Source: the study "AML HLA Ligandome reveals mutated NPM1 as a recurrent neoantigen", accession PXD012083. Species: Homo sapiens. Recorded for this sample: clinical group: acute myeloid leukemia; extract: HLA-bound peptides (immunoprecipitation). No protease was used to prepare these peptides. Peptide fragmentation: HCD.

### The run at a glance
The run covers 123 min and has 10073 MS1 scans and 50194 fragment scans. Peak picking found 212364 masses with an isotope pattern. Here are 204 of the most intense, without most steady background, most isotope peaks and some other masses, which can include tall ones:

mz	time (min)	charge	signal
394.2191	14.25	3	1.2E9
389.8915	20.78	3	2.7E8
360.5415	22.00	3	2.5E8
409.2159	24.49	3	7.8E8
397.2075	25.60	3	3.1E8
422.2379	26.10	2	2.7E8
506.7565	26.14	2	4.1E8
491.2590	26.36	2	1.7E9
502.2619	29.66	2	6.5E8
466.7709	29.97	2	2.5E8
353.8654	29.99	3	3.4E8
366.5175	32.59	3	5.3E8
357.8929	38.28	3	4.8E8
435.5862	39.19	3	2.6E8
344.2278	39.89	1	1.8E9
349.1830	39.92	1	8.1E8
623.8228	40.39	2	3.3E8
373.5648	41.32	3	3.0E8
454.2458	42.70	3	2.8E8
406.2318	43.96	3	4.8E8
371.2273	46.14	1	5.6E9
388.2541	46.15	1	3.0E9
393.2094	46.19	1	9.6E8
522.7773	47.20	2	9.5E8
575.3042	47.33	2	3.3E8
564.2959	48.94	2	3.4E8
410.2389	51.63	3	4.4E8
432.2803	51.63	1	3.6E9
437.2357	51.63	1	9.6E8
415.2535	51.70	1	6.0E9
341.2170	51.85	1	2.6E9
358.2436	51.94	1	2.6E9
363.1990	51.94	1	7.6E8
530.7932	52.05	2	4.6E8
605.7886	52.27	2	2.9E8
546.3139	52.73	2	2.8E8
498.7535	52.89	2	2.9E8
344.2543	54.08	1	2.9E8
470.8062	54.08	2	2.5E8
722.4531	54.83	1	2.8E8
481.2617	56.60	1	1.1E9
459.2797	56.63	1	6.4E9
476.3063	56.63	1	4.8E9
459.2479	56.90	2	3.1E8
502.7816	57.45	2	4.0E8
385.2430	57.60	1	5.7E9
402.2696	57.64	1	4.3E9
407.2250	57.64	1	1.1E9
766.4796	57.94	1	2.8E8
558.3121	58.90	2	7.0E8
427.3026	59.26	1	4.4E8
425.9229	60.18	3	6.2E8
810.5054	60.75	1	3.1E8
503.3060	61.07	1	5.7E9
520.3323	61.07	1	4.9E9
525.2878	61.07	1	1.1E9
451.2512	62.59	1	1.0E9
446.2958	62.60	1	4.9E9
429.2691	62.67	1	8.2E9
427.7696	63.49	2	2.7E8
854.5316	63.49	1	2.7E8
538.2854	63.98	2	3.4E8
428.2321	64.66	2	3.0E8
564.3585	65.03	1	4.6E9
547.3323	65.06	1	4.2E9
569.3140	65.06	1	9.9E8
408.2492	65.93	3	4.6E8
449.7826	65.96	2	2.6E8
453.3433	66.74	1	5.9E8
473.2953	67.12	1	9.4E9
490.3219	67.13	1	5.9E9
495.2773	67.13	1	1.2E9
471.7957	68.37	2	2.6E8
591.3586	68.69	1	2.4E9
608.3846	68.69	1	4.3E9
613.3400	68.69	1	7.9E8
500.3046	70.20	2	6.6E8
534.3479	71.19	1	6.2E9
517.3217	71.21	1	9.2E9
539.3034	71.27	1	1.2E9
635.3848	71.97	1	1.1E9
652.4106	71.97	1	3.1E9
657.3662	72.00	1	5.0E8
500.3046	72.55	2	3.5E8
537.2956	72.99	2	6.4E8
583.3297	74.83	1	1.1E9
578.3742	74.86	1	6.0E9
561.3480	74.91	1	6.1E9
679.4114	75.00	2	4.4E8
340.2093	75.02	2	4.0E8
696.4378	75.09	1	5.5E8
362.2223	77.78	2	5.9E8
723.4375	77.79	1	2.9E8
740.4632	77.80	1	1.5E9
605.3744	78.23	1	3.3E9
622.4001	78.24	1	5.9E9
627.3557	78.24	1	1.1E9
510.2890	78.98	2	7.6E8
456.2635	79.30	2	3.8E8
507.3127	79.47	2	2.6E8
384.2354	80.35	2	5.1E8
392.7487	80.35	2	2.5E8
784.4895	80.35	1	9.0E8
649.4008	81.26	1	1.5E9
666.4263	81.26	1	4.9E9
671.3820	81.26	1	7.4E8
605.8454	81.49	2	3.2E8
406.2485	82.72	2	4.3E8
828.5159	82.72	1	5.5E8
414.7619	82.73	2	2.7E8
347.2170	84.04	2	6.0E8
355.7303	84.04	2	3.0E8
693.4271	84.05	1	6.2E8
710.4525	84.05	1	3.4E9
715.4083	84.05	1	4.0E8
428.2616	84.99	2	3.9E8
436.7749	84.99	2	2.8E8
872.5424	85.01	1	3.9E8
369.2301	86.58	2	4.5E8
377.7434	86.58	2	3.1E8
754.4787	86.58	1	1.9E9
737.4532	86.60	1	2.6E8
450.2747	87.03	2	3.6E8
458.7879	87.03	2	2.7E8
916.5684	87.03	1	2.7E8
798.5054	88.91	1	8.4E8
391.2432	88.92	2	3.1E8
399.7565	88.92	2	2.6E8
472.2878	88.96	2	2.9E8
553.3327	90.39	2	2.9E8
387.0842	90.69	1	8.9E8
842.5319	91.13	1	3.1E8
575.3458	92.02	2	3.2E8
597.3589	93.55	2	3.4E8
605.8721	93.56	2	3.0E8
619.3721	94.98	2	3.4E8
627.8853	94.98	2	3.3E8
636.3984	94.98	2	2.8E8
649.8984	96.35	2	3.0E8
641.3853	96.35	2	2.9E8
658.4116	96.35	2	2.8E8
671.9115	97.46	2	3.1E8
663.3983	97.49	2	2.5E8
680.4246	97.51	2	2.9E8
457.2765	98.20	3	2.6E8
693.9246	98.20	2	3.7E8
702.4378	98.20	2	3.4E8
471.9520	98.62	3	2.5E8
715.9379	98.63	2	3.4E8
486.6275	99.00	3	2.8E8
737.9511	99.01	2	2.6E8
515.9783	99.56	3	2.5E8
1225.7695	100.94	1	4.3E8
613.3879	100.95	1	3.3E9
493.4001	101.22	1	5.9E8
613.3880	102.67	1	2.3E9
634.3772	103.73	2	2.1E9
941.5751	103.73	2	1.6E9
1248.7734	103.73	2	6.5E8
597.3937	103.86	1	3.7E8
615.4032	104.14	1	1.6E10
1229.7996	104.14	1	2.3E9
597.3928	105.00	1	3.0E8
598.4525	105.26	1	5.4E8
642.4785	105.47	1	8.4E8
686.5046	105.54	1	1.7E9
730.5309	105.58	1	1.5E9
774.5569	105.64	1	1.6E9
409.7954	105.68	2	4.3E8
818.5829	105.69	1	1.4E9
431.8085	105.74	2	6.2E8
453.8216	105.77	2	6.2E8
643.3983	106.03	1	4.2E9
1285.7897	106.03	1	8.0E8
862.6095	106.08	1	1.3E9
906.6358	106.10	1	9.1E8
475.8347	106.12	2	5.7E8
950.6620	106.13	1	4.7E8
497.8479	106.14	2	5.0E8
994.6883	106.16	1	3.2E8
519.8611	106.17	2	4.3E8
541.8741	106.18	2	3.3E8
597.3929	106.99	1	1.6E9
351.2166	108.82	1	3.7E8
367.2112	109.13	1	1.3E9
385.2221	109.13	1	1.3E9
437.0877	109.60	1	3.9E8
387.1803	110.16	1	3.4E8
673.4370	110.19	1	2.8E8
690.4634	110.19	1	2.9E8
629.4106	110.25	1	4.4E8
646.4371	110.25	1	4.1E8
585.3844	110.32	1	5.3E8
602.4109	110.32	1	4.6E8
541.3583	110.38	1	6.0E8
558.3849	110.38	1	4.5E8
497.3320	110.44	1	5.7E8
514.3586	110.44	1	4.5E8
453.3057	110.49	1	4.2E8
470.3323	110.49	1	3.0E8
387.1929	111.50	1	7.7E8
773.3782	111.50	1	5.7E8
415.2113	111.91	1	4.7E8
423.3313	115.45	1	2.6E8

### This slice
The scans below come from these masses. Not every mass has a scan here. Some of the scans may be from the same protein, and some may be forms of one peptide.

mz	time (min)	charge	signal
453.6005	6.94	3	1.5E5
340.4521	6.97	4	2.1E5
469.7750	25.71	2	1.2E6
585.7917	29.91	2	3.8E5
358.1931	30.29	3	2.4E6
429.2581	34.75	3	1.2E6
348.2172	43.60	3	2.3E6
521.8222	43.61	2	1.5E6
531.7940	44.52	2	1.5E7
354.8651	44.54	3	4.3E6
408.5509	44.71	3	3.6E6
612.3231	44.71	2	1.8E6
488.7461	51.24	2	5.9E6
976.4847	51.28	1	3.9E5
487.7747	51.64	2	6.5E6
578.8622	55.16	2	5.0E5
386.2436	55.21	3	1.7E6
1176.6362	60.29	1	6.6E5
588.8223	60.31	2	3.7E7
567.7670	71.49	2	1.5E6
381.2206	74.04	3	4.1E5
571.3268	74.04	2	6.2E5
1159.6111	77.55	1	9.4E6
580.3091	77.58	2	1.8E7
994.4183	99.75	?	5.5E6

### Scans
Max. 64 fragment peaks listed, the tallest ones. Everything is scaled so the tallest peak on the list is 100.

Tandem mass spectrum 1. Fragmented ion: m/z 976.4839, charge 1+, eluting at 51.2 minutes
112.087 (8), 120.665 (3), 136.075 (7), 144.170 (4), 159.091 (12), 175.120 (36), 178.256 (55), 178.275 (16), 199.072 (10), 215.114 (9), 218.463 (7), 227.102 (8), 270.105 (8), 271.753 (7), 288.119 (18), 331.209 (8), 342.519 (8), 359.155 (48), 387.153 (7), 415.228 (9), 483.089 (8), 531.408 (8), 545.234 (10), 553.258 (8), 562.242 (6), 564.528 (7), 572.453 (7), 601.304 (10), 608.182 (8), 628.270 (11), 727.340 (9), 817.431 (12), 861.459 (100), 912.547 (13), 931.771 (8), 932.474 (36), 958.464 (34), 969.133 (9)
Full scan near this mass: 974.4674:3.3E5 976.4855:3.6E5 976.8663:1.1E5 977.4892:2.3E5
Peptide call: DTAAWTVGR, 0.99
From: Importin subunit beta-1 (KPNB1, Q14974)
Peak labels: 175.120 (y1), 331.209 (y3), 861.459 (y8), 288.119 (b3), 359.155 (b4), 545.234 (b5), 415.228 (y4-NH3), 601.304 (y5-NH3), 628.270 (b6-H2O), 727.340 (b7-H2O), 958.464 (precursor-H2O), 112.087 (imm R-NH3), 159.091 (imm W)

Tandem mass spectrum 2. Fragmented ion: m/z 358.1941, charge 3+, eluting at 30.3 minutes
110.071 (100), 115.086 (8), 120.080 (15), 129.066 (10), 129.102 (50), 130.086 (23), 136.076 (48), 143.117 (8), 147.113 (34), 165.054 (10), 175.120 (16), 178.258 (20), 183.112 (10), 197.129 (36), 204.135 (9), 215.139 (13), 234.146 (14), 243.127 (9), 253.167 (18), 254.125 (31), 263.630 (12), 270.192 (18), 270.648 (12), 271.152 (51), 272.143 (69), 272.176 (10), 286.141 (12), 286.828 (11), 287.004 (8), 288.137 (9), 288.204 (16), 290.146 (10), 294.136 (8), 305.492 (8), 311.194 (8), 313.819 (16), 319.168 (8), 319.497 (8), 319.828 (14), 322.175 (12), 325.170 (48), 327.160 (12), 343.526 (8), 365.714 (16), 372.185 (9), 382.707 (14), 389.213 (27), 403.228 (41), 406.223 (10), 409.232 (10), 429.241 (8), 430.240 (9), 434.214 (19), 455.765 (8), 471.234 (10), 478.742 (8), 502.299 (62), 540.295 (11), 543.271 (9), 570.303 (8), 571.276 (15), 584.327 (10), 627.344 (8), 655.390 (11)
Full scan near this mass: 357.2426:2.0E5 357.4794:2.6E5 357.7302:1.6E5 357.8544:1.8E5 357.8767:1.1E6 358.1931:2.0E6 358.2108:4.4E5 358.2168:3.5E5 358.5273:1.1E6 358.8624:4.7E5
Peptide call: QLFLSYSSK, 0.35 or KPSEELVDR, 0.25 or anything else, 0.40
The evidence is split between these peptides.
From: Complement component C9 (C9, P02748), if the peptide is right
Peak labels, assuming the first: 147.113 (y1), 234.146 (y2), 571.276 (y5), 286.141 (y5^2), 389.213 (b3), 502.299 (b4), 129.102 (y1-H2O), 130.086 (y1-NH3), 372.185 (b3-NH3), 120.080 (imm F), 136.076 (imm Y)

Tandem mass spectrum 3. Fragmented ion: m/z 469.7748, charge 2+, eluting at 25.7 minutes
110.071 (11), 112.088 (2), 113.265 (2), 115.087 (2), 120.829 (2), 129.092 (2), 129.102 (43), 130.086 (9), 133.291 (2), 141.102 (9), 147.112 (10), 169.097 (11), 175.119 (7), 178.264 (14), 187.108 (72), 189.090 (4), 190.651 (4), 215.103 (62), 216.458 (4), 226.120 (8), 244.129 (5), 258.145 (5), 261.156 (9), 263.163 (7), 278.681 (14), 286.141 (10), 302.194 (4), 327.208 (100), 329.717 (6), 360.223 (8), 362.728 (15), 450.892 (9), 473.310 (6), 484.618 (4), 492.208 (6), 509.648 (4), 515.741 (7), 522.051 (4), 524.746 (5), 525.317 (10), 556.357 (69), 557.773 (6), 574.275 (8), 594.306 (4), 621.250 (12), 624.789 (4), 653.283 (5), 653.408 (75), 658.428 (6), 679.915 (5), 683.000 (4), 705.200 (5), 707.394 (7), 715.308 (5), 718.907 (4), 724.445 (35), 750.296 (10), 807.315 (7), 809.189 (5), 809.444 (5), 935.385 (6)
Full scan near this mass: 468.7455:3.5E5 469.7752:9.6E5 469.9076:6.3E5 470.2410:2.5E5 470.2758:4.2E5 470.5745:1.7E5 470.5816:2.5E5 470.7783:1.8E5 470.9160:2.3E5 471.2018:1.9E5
Peptide call: DVAPPGVRK, 0.99
From: Probable ATP-dependent RNA helicase DHX34 (DHX34, Q14147)
Peak labels: 147.112 (y1), 556.357 (y5), 278.681 (y5^2), 653.408 (y6), 327.208 (y6^2), 724.445 (y7), 362.728 (y7^2), 215.103 (b2), 286.141 (b3), 129.102 (y1-H2O), 130.086 (y1-NH3), 187.108 (a2), 258.145 (a3), 141.102 (AP-CO internal), 169.097 (AP internal), 112.088 (imm R-NH3)

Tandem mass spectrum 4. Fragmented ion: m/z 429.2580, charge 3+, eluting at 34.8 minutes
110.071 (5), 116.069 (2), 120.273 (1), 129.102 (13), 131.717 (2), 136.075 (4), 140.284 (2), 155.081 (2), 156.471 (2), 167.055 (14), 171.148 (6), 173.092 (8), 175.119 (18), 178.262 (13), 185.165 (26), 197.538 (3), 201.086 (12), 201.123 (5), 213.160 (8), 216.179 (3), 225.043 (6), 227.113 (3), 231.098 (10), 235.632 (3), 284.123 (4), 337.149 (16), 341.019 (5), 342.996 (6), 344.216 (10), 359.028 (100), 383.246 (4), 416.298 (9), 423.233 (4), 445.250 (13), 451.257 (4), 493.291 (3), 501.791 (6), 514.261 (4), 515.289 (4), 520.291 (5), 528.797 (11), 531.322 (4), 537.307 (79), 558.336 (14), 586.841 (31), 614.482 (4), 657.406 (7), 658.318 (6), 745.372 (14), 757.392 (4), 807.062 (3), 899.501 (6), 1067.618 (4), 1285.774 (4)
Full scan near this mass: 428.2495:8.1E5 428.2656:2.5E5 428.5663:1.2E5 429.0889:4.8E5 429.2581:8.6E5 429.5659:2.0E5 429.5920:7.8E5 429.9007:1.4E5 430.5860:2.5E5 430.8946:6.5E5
Peptide call: IVATVDRDLKR, 0.99
From: rRNA-processing protein FCF1 homolog (FCF1, Q9Y324)
Peak labels: 175.119 (y1), 416.298 (y3), 531.322 (y4), 344.216 (y5^2), 501.791 (y8^2), 537.307 (y9^2), 586.841 (y10^2), 213.160 (b2), 528.797 (y9-NH3^2), 185.165 (a2)

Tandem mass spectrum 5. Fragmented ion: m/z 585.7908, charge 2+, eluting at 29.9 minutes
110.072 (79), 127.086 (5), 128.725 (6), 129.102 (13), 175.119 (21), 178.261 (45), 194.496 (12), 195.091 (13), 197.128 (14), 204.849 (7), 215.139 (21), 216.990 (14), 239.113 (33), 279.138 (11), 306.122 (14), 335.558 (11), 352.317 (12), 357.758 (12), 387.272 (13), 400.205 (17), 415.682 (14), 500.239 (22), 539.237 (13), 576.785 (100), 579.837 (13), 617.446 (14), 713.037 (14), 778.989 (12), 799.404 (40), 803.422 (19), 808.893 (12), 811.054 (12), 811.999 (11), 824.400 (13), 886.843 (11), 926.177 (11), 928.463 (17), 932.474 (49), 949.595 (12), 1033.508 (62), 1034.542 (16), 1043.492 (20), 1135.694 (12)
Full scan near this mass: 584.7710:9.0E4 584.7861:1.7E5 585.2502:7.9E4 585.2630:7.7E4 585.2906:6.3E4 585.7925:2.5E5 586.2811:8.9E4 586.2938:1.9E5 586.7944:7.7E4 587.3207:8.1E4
Peptide call: HTETGEEVLR, 0.99
From: Vam6/Vps39-like protein (VPS39, Q96JC1)
Peak labels: 175.119 (y1), 387.272 (y3), 803.422 (y7), 932.474 (y8), 1033.508 (y9), 239.113 (b2), 576.785 (precursor-H2O^2), 110.072 (imm H)

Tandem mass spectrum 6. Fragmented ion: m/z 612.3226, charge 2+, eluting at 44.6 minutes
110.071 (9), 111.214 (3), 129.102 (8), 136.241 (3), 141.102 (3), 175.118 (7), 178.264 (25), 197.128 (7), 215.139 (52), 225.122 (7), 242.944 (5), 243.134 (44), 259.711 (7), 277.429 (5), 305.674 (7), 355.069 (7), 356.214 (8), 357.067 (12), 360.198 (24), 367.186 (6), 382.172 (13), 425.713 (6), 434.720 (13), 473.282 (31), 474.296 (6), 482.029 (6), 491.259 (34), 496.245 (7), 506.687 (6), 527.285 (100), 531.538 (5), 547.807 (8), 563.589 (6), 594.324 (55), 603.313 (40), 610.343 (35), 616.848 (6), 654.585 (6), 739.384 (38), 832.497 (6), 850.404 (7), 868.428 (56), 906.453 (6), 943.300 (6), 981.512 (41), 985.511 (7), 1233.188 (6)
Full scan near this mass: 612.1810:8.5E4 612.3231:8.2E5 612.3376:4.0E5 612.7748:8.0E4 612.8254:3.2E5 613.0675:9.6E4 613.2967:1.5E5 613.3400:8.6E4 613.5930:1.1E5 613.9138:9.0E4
Peptide call: EIIEEHLANR, 0.99
From: Histone PARylation factor 1 (HPF1, Q9NWY4)
Peak labels: 175.118 (y1), 360.198 (y3), 473.282 (y4), 610.343 (y5), 305.674 (y5^2), 739.384 (y6), 868.428 (y7), 434.720 (y7^2), 981.512 (y8), 491.259 (y8^2), 547.807 (y9^2), 243.134 (b2), 356.214 (b3), 425.713 (y7-H2O^2), 225.122 (b2-H2O), 215.139 (a2), 603.313 (precursor-H2O^2), 110.071 (imm H)

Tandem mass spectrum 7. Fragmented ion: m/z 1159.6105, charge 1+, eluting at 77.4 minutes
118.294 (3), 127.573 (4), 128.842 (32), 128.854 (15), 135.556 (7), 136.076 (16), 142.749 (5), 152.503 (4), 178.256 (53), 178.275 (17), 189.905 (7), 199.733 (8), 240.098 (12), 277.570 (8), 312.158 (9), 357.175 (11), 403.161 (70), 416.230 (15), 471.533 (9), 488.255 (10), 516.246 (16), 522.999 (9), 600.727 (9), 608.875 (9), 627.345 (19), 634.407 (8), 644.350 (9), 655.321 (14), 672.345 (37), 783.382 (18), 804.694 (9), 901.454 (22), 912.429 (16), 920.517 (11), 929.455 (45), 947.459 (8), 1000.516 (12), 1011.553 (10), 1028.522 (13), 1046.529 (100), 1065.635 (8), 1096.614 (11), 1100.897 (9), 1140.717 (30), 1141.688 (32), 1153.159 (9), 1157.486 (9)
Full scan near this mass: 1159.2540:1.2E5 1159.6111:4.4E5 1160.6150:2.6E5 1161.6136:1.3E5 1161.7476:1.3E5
Peptide call: (pyro)-QQYLRQEVL, 0.99
From: Synaptosomal-associated protein 29 (SNAP29, O95721)
Peak labels: 920.517 (y7), 240.098 (b2), 403.161 (b3), 516.246 (b4), 672.345 (b5), 929.455 (b7), 1028.522 (b8), 627.345 (y5-NH3), 655.321 (b5-NH3), 783.382 (b6-NH3), 912.429 (b7-NH3), 488.255 (a4), 644.350 (a5), 901.454 (a7), 1000.516 (a8), 357.175 (QEV internal), 136.076 (imm Y)

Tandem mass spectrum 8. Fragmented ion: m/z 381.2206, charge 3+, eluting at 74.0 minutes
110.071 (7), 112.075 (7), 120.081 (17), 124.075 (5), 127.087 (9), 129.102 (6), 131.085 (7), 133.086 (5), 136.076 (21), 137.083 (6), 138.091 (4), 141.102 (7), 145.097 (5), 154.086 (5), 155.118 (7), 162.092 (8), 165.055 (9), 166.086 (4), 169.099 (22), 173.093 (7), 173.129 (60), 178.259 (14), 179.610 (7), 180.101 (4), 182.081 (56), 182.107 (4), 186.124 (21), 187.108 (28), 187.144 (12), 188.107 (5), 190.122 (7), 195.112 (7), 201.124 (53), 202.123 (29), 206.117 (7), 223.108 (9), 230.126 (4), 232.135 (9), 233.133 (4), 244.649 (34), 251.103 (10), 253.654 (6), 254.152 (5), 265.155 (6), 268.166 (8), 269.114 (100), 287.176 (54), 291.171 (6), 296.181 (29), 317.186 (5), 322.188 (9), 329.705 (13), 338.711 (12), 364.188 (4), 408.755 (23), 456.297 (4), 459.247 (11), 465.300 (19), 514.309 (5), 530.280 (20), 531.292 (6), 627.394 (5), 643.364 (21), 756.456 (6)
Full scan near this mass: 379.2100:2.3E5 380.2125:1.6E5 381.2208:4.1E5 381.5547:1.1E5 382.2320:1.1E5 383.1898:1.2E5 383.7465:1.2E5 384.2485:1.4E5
Peptide call: NVATILAHRF, 0.90
From: Mitochondrial protein C2orf69 (C2orf69, Q8N8R5)
Peak labels: 166.086 (y1), 322.188 (y2), 459.247 (y3), 230.126 (y3^2), 530.280 (y4), 643.364 (y5), 756.456 (y6), 514.309 (y9^2), 186.124 (a2), 110.071 (imm H), 120.081 (imm F)

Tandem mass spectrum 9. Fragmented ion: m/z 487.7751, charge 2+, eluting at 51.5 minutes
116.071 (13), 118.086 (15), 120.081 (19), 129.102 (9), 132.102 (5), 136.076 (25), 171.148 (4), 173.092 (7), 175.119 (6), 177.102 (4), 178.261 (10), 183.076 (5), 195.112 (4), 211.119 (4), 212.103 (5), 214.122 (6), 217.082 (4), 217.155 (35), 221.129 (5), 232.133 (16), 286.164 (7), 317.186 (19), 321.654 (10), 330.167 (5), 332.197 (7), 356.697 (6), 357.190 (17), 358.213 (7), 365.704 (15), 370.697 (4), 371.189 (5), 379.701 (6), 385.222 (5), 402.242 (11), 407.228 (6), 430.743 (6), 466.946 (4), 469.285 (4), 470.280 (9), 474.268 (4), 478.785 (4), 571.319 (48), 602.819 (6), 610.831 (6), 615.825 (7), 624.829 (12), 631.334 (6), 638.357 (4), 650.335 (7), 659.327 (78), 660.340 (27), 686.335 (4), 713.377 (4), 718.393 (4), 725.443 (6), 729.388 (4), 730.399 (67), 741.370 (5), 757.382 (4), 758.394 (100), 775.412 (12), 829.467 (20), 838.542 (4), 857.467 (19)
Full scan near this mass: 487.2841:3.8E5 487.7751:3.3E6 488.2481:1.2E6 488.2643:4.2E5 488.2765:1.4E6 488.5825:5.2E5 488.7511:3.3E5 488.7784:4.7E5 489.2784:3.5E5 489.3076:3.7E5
Peptide call: ARYPNGVVV, 0.90
From: Vam6/Vps39-like protein (VPS39, Q96JC1)
Peak labels: 118.086 (y1), 217.155 (y2), 659.327 (b6), 330.167 (b6^2), 758.394 (b7), 379.701 (b7^2), 857.467 (b8), 211.119 (b2-NH3), 321.654 (b6-NH3^2), 741.370 (b7-NH3), 370.697 (b7-H2O^2), 371.189 (b7-NH3^2), 631.334 (a6), 730.399 (a7), 829.467 (a8), 136.076 (imm Y)

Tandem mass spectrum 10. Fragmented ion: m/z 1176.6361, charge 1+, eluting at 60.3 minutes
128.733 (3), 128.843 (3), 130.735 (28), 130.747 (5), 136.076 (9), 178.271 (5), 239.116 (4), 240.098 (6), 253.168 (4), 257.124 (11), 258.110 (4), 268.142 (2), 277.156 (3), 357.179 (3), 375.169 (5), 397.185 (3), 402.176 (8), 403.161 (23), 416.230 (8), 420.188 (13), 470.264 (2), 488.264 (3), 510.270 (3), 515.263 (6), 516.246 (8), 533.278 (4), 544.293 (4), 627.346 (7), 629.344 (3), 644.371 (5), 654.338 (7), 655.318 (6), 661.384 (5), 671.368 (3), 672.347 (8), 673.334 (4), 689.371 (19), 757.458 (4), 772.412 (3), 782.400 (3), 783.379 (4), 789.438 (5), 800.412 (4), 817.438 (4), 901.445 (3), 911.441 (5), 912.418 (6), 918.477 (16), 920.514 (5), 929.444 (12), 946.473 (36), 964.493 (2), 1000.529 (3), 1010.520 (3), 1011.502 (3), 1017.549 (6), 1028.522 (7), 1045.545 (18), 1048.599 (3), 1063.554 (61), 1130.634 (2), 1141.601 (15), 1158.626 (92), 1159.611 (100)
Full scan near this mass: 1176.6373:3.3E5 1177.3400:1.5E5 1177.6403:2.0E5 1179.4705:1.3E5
Relative to scan 7, this peptide measures about 17.03 Da heavier. The peaks in common include scan 7's y7. Moved by the same mass: scan 7's b2 to 257.124, b3 to 420.188, b4 to 533.278, b5 to 689.371, b7 to 946.473.
Peptide call: QQYLRQEVL, 0.99
From: Synaptosomal-associated protein 29 (SNAP29, O95721)
Peak labels: 488.264 (y4), 644.371 (y5), 757.458 (y6), 920.514 (y7), 257.124 (b2), 420.188 (b3), 533.278 (b4), 689.371 (b5), 817.438 (b6), 946.473 (b7), 1045.545 (b8), 470.264 (y4-H2O), 627.346 (y5-NH3), 515.263 (b4-H2O), 516.246 (b4-NH3), 671.368 (b5-H2O), 672.347 (b5-NH3), 800.412 (b6-NH3), 929.444 (b7-NH3), 1028.522 (b8-NH3), 789.438 (a6), 918.477 (a7), 1017.549 (a8), 1158.626 (precursor-H2O), 1159.611 (precursor-NH3), 240.098 (QE-H2O internal), 258.110 (QE internal), 277.156 (YL internal), 357.179 (QEV internal), 136.076 (imm Y)

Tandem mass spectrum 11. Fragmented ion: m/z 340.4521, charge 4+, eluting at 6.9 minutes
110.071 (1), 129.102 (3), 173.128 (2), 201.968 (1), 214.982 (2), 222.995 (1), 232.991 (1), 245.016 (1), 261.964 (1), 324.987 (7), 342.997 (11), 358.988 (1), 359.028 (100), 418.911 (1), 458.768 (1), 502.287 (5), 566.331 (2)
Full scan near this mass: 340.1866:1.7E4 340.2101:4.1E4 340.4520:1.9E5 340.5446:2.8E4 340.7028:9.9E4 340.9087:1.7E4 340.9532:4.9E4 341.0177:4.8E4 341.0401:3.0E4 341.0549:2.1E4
Peptide call: NIKSTERKVRQ, 0.90
From: Synaptosomal-associated protein 29 (SNAP29, O95721)
Peak labels: 458.768 (y7^2), 502.287 (y8^2), 566.331 (y9^2)

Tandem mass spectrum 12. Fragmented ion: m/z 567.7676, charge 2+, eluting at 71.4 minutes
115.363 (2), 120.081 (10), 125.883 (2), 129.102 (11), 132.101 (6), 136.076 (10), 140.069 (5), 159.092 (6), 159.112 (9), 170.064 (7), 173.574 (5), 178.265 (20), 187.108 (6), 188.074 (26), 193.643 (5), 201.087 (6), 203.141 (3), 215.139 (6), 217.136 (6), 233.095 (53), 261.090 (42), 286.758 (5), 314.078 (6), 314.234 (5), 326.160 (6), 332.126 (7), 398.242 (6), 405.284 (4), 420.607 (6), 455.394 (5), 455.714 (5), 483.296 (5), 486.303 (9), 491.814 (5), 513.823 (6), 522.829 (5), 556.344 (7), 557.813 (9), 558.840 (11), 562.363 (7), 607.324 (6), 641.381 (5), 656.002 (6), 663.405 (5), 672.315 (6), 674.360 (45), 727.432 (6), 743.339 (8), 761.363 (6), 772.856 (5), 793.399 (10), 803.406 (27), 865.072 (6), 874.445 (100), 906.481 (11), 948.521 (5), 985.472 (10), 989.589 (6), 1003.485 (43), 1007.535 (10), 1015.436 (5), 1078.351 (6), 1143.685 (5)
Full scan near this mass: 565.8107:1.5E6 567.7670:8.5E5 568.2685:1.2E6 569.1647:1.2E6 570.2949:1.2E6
Peptide call: MEAEWREAL, 0.99
From: UPF0488 protein C8orf33 (C8orf33, Q9H7E9)
Peak labels: 132.101 (y1), 203.141 (y2), 674.360 (y5), 803.406 (y6), 874.445 (y7), 1003.485 (y8), 261.090 (b2), 332.126 (b3), 985.472 (y8-H2O), 233.095 (a2), 201.087 (EA internal), 159.092 (imm W)

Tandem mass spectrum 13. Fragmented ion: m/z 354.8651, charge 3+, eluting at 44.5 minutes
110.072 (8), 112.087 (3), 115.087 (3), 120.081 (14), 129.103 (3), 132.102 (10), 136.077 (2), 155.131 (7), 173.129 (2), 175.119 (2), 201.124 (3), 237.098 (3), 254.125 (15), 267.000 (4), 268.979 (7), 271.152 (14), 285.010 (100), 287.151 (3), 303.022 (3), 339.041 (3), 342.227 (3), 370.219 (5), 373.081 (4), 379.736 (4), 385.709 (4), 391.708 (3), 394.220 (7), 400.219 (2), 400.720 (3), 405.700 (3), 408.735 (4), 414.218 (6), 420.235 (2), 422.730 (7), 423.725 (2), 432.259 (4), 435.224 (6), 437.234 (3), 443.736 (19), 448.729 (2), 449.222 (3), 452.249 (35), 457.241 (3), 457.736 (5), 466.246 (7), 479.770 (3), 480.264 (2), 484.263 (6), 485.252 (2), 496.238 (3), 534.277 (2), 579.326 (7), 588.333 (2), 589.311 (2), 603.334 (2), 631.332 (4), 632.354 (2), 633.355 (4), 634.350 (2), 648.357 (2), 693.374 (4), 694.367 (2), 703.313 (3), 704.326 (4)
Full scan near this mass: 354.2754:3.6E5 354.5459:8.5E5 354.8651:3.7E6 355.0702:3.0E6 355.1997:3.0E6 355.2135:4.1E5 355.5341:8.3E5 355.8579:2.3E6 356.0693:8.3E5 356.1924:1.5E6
Peptide call: NRVNFRGSL, 0.99
From: Transcription initiation factor IIA subunit 2 (GTF2A2, P52657)
Peak labels: 132.102 (y1), 432.259 (y4), 579.326 (y5), 693.374 (y6), 271.152 (b2), 136.077 (b2^2), 370.219 (b3), 484.263 (b4), 631.332 (b5), 394.220 (b6^2), 422.730 (b7^2), 466.246 (b8^2), 201.124 (y2-H2O), 254.125 (b2-NH3), 385.709 (b6-NH3^2), 414.218 (b7-NH3^2), 457.241 (b8-H2O^2), 457.736 (b8-NH3^2), 342.227 (a3), 603.334 (a5), 112.087 (imm R-NH3), 120.081 (imm F)

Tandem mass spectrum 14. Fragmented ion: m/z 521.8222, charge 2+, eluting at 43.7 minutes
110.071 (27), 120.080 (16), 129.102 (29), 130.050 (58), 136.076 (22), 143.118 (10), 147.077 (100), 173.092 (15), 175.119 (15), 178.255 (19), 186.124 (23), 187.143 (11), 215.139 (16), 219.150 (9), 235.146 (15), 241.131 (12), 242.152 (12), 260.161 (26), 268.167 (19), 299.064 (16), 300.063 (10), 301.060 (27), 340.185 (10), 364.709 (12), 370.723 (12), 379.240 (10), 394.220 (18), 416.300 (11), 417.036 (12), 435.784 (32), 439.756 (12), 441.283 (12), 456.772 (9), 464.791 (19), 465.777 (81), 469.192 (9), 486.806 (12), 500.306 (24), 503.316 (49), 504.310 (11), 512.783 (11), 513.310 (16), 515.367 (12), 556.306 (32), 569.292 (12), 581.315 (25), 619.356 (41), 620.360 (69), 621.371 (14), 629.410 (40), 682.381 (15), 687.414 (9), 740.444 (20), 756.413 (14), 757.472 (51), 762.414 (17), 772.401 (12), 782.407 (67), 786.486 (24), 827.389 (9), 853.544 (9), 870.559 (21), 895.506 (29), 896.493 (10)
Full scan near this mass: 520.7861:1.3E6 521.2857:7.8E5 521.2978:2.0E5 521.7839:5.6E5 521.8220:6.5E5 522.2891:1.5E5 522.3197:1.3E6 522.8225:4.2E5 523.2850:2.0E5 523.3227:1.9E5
Peptide call: ATLQNVLRK, 0.99
From: Importin subunit beta-1 (KPNB1, Q14974)
Peak labels: 416.300 (y3), 515.367 (y4), 629.410 (y5), 757.472 (y6), 379.240 (y6^2), 870.559 (y7), 435.784 (y7^2), 173.092 (b2), 740.444 (b7), 129.102 (y1-H2O), 370.723 (y6-NH3^2), 853.544 (y7-NH3), 268.167 (b3-H2O), 439.756 (b8-H2O^2), 513.310 (precursor-NH3^2)

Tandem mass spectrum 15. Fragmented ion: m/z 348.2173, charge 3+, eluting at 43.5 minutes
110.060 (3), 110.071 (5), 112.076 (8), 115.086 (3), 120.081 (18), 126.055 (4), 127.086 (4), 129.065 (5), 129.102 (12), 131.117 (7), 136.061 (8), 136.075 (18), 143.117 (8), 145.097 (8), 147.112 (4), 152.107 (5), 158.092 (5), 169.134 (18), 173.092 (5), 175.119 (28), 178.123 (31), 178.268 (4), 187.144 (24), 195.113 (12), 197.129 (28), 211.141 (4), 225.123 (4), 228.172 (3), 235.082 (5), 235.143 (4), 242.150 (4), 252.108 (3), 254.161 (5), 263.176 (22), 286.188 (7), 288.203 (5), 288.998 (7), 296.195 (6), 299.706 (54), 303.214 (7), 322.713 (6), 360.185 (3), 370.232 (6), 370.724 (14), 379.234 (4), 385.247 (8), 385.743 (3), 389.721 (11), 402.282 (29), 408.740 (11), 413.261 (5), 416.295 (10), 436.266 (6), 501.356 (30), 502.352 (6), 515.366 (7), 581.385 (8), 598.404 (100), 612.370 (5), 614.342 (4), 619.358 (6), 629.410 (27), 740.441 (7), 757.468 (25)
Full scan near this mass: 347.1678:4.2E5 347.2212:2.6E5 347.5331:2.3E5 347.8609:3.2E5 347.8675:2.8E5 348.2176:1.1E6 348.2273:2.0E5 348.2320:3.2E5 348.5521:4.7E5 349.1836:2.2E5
The same neutral mass as scan 14, in a different charge state and at about the same time. Recurring here: scan 14's b2, y3, y4, y5, y6 and y6^2.
Peptide call: ATLQNVLRK, 0.99
From: Importin subunit beta-1 (KPNB1, Q14974)
Peak labels: 147.112 (y1), 303.214 (y2), 416.295 (y3), 515.366 (y4), 629.410 (y5), 757.468 (y6), 379.234 (y6^2), 173.092 (b2), 129.102 (y1-H2O), 286.188 (y2-NH3), 370.724 (y6-NH3^2), 145.097 (a2)

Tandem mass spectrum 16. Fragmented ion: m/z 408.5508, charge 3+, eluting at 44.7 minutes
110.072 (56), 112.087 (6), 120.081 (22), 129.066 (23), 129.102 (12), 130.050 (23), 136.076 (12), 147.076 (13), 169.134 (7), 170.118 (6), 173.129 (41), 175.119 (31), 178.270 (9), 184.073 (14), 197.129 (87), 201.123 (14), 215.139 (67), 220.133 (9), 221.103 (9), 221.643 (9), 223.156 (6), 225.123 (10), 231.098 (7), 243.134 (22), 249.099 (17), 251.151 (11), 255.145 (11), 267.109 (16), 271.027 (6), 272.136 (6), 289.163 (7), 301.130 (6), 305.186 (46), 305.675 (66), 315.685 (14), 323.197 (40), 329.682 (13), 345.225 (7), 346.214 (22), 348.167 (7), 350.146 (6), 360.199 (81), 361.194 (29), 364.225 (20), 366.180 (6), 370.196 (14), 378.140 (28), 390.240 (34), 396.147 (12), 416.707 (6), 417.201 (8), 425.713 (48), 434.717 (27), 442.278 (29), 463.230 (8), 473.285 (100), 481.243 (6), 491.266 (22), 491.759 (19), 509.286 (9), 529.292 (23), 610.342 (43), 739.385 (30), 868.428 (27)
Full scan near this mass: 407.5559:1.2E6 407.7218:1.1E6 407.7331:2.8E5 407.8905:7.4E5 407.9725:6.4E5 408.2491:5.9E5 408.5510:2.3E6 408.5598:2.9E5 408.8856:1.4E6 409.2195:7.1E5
The same neutral mass as scan 6, at another charge and at about the same time. The peaks in common include scan 6's y1, y3, y4, y5, y5^2, y6, y7 and y7^2.
Peptide call: EIIEEHLANR, 0.99
From: Histone PARylation factor 1 (HPF1, Q9NWY4)
Peak labels: 175.119 (y1), 289.163 (y2), 360.199 (y3), 473.285 (y4), 610.342 (y5), 305.675 (y5^2), 739.385 (y6), 370.196 (y6^2), 868.428 (y7), 434.717 (y7^2), 243.134 (b2), 272.136 (y2-NH3), 361.194 (y6-H2O^2), 425.713 (y7-H2O^2), 225.123 (b2-H2O), 215.139 (a2), 223.156 (HL-CO internal), 249.099 (EH-H2O internal), 251.151 (HL internal), 267.109 (EH internal), 110.072 (imm H), 112.087 (imm R-NH3)

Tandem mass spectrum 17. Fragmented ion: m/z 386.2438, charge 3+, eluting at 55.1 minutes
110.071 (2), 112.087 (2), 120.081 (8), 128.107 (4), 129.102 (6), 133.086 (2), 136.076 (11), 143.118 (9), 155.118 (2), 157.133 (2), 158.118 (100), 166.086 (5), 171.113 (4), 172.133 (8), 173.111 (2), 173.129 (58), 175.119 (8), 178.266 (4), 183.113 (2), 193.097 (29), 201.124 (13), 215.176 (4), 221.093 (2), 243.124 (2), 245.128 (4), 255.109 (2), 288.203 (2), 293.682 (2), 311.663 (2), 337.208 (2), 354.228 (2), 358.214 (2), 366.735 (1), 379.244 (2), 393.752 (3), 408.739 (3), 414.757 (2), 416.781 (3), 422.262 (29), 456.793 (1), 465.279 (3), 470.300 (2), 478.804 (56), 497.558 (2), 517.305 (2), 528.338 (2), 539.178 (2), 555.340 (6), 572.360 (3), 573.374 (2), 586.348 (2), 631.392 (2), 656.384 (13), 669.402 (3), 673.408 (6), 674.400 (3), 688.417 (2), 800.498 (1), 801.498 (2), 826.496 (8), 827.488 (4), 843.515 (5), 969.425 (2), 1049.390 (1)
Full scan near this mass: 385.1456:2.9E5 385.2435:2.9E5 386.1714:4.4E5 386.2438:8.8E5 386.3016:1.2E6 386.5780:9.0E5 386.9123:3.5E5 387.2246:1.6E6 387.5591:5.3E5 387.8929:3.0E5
Peptide call: TVIGITGARLR, 0.99
From: Sex comb on midleg-like protein 2 (SCML2, Q9UQR0)
Peak labels: 175.119 (y1), 288.203 (y2), 572.360 (y5), 673.408 (y6), 337.208 (y6^2), 393.752 (y7^2), 843.515 (y8), 422.262 (y8^2), 478.804 (y9^2), 528.338 (y10^2), 201.124 (b2), 555.340 (y5-NH3), 656.384 (y6-NH3), 826.496 (y8-NH3), 183.113 (b2-H2O), 173.129 (a2), 143.118 (IG-CO internal), 171.113 (IG internal), 112.087 (imm R-NH3)

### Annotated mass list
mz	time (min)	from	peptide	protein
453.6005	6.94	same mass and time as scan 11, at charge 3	NIKSTERKVRQ	SNAP29
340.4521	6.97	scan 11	NIKSTERKVRQ	SNAP29
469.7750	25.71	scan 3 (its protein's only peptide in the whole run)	DVAPPGVRK	DHX34 (rests on one peptide)
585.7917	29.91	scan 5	HTETGEEVLR	VPS39
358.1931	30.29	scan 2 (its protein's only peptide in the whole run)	QLFLSYSSK (only a guess)	C9, if the peptide is right (rests on one peptide)
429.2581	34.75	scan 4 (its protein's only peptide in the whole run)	IVATVDRDLKR	FCF1 (rests on one peptide)
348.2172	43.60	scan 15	ATLQNVLRK	KPNB1
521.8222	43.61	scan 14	ATLQNVLRK	KPNB1
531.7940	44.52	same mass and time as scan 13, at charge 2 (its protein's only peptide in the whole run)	NRVNFRGSL	GTF2A2 (rests on one peptide)
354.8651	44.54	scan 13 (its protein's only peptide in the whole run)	NRVNFRGSL	GTF2A2 (rests on one peptide)
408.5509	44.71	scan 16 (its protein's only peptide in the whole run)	EIIEEHLANR	HPF1 (rests on one peptide)
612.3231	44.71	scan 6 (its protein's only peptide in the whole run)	EIIEEHLANR	HPF1 (rests on one peptide)
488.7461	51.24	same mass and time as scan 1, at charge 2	DTAAWTVGR	KPNB1
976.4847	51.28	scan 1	DTAAWTVGR	KPNB1
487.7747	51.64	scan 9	ARYPNGVVV	VPS39
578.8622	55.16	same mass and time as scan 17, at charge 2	TVIGITGARLR	SCML2
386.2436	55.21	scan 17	TVIGITGARLR	SCML2
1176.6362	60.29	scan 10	QQYLRQEVL	SNAP29
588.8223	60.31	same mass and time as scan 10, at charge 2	QQYLRQEVL	SNAP29
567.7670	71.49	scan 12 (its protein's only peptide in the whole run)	MEAEWREAL	C8orf33 (rests on one peptide)
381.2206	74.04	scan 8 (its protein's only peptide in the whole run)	NVATILAHRF	C2orf69 (rests on one peptide)
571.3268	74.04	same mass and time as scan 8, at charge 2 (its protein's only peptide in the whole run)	NVATILAHRF	C2orf69 (rests on one peptide)
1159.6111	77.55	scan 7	(pyro)-QQYLRQEVL	SNAP29
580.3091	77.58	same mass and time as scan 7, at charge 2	(pyro)-QQYLRQEVL	SNAP29
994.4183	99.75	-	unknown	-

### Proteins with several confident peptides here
- Scans 1, 14 and 15: 2 peptides of Importin subunit beta-1 (KPNB1, Q14974). These scans cover residues 426-434 and 586-594 of its 876 residues.
- Scans 5 and 9: 2 peptides of Vam6/Vps39-like protein (VPS39, Q96JC1). These scans cover residues 126-135 and 865-873 of its 886 residues.
- Scans 7, 10 and 11: 2 peptides of Synaptosomal-associated protein 29 (SNAP29, O95721). These scans cover residues 42-50 and 247-257 of its 258 residues.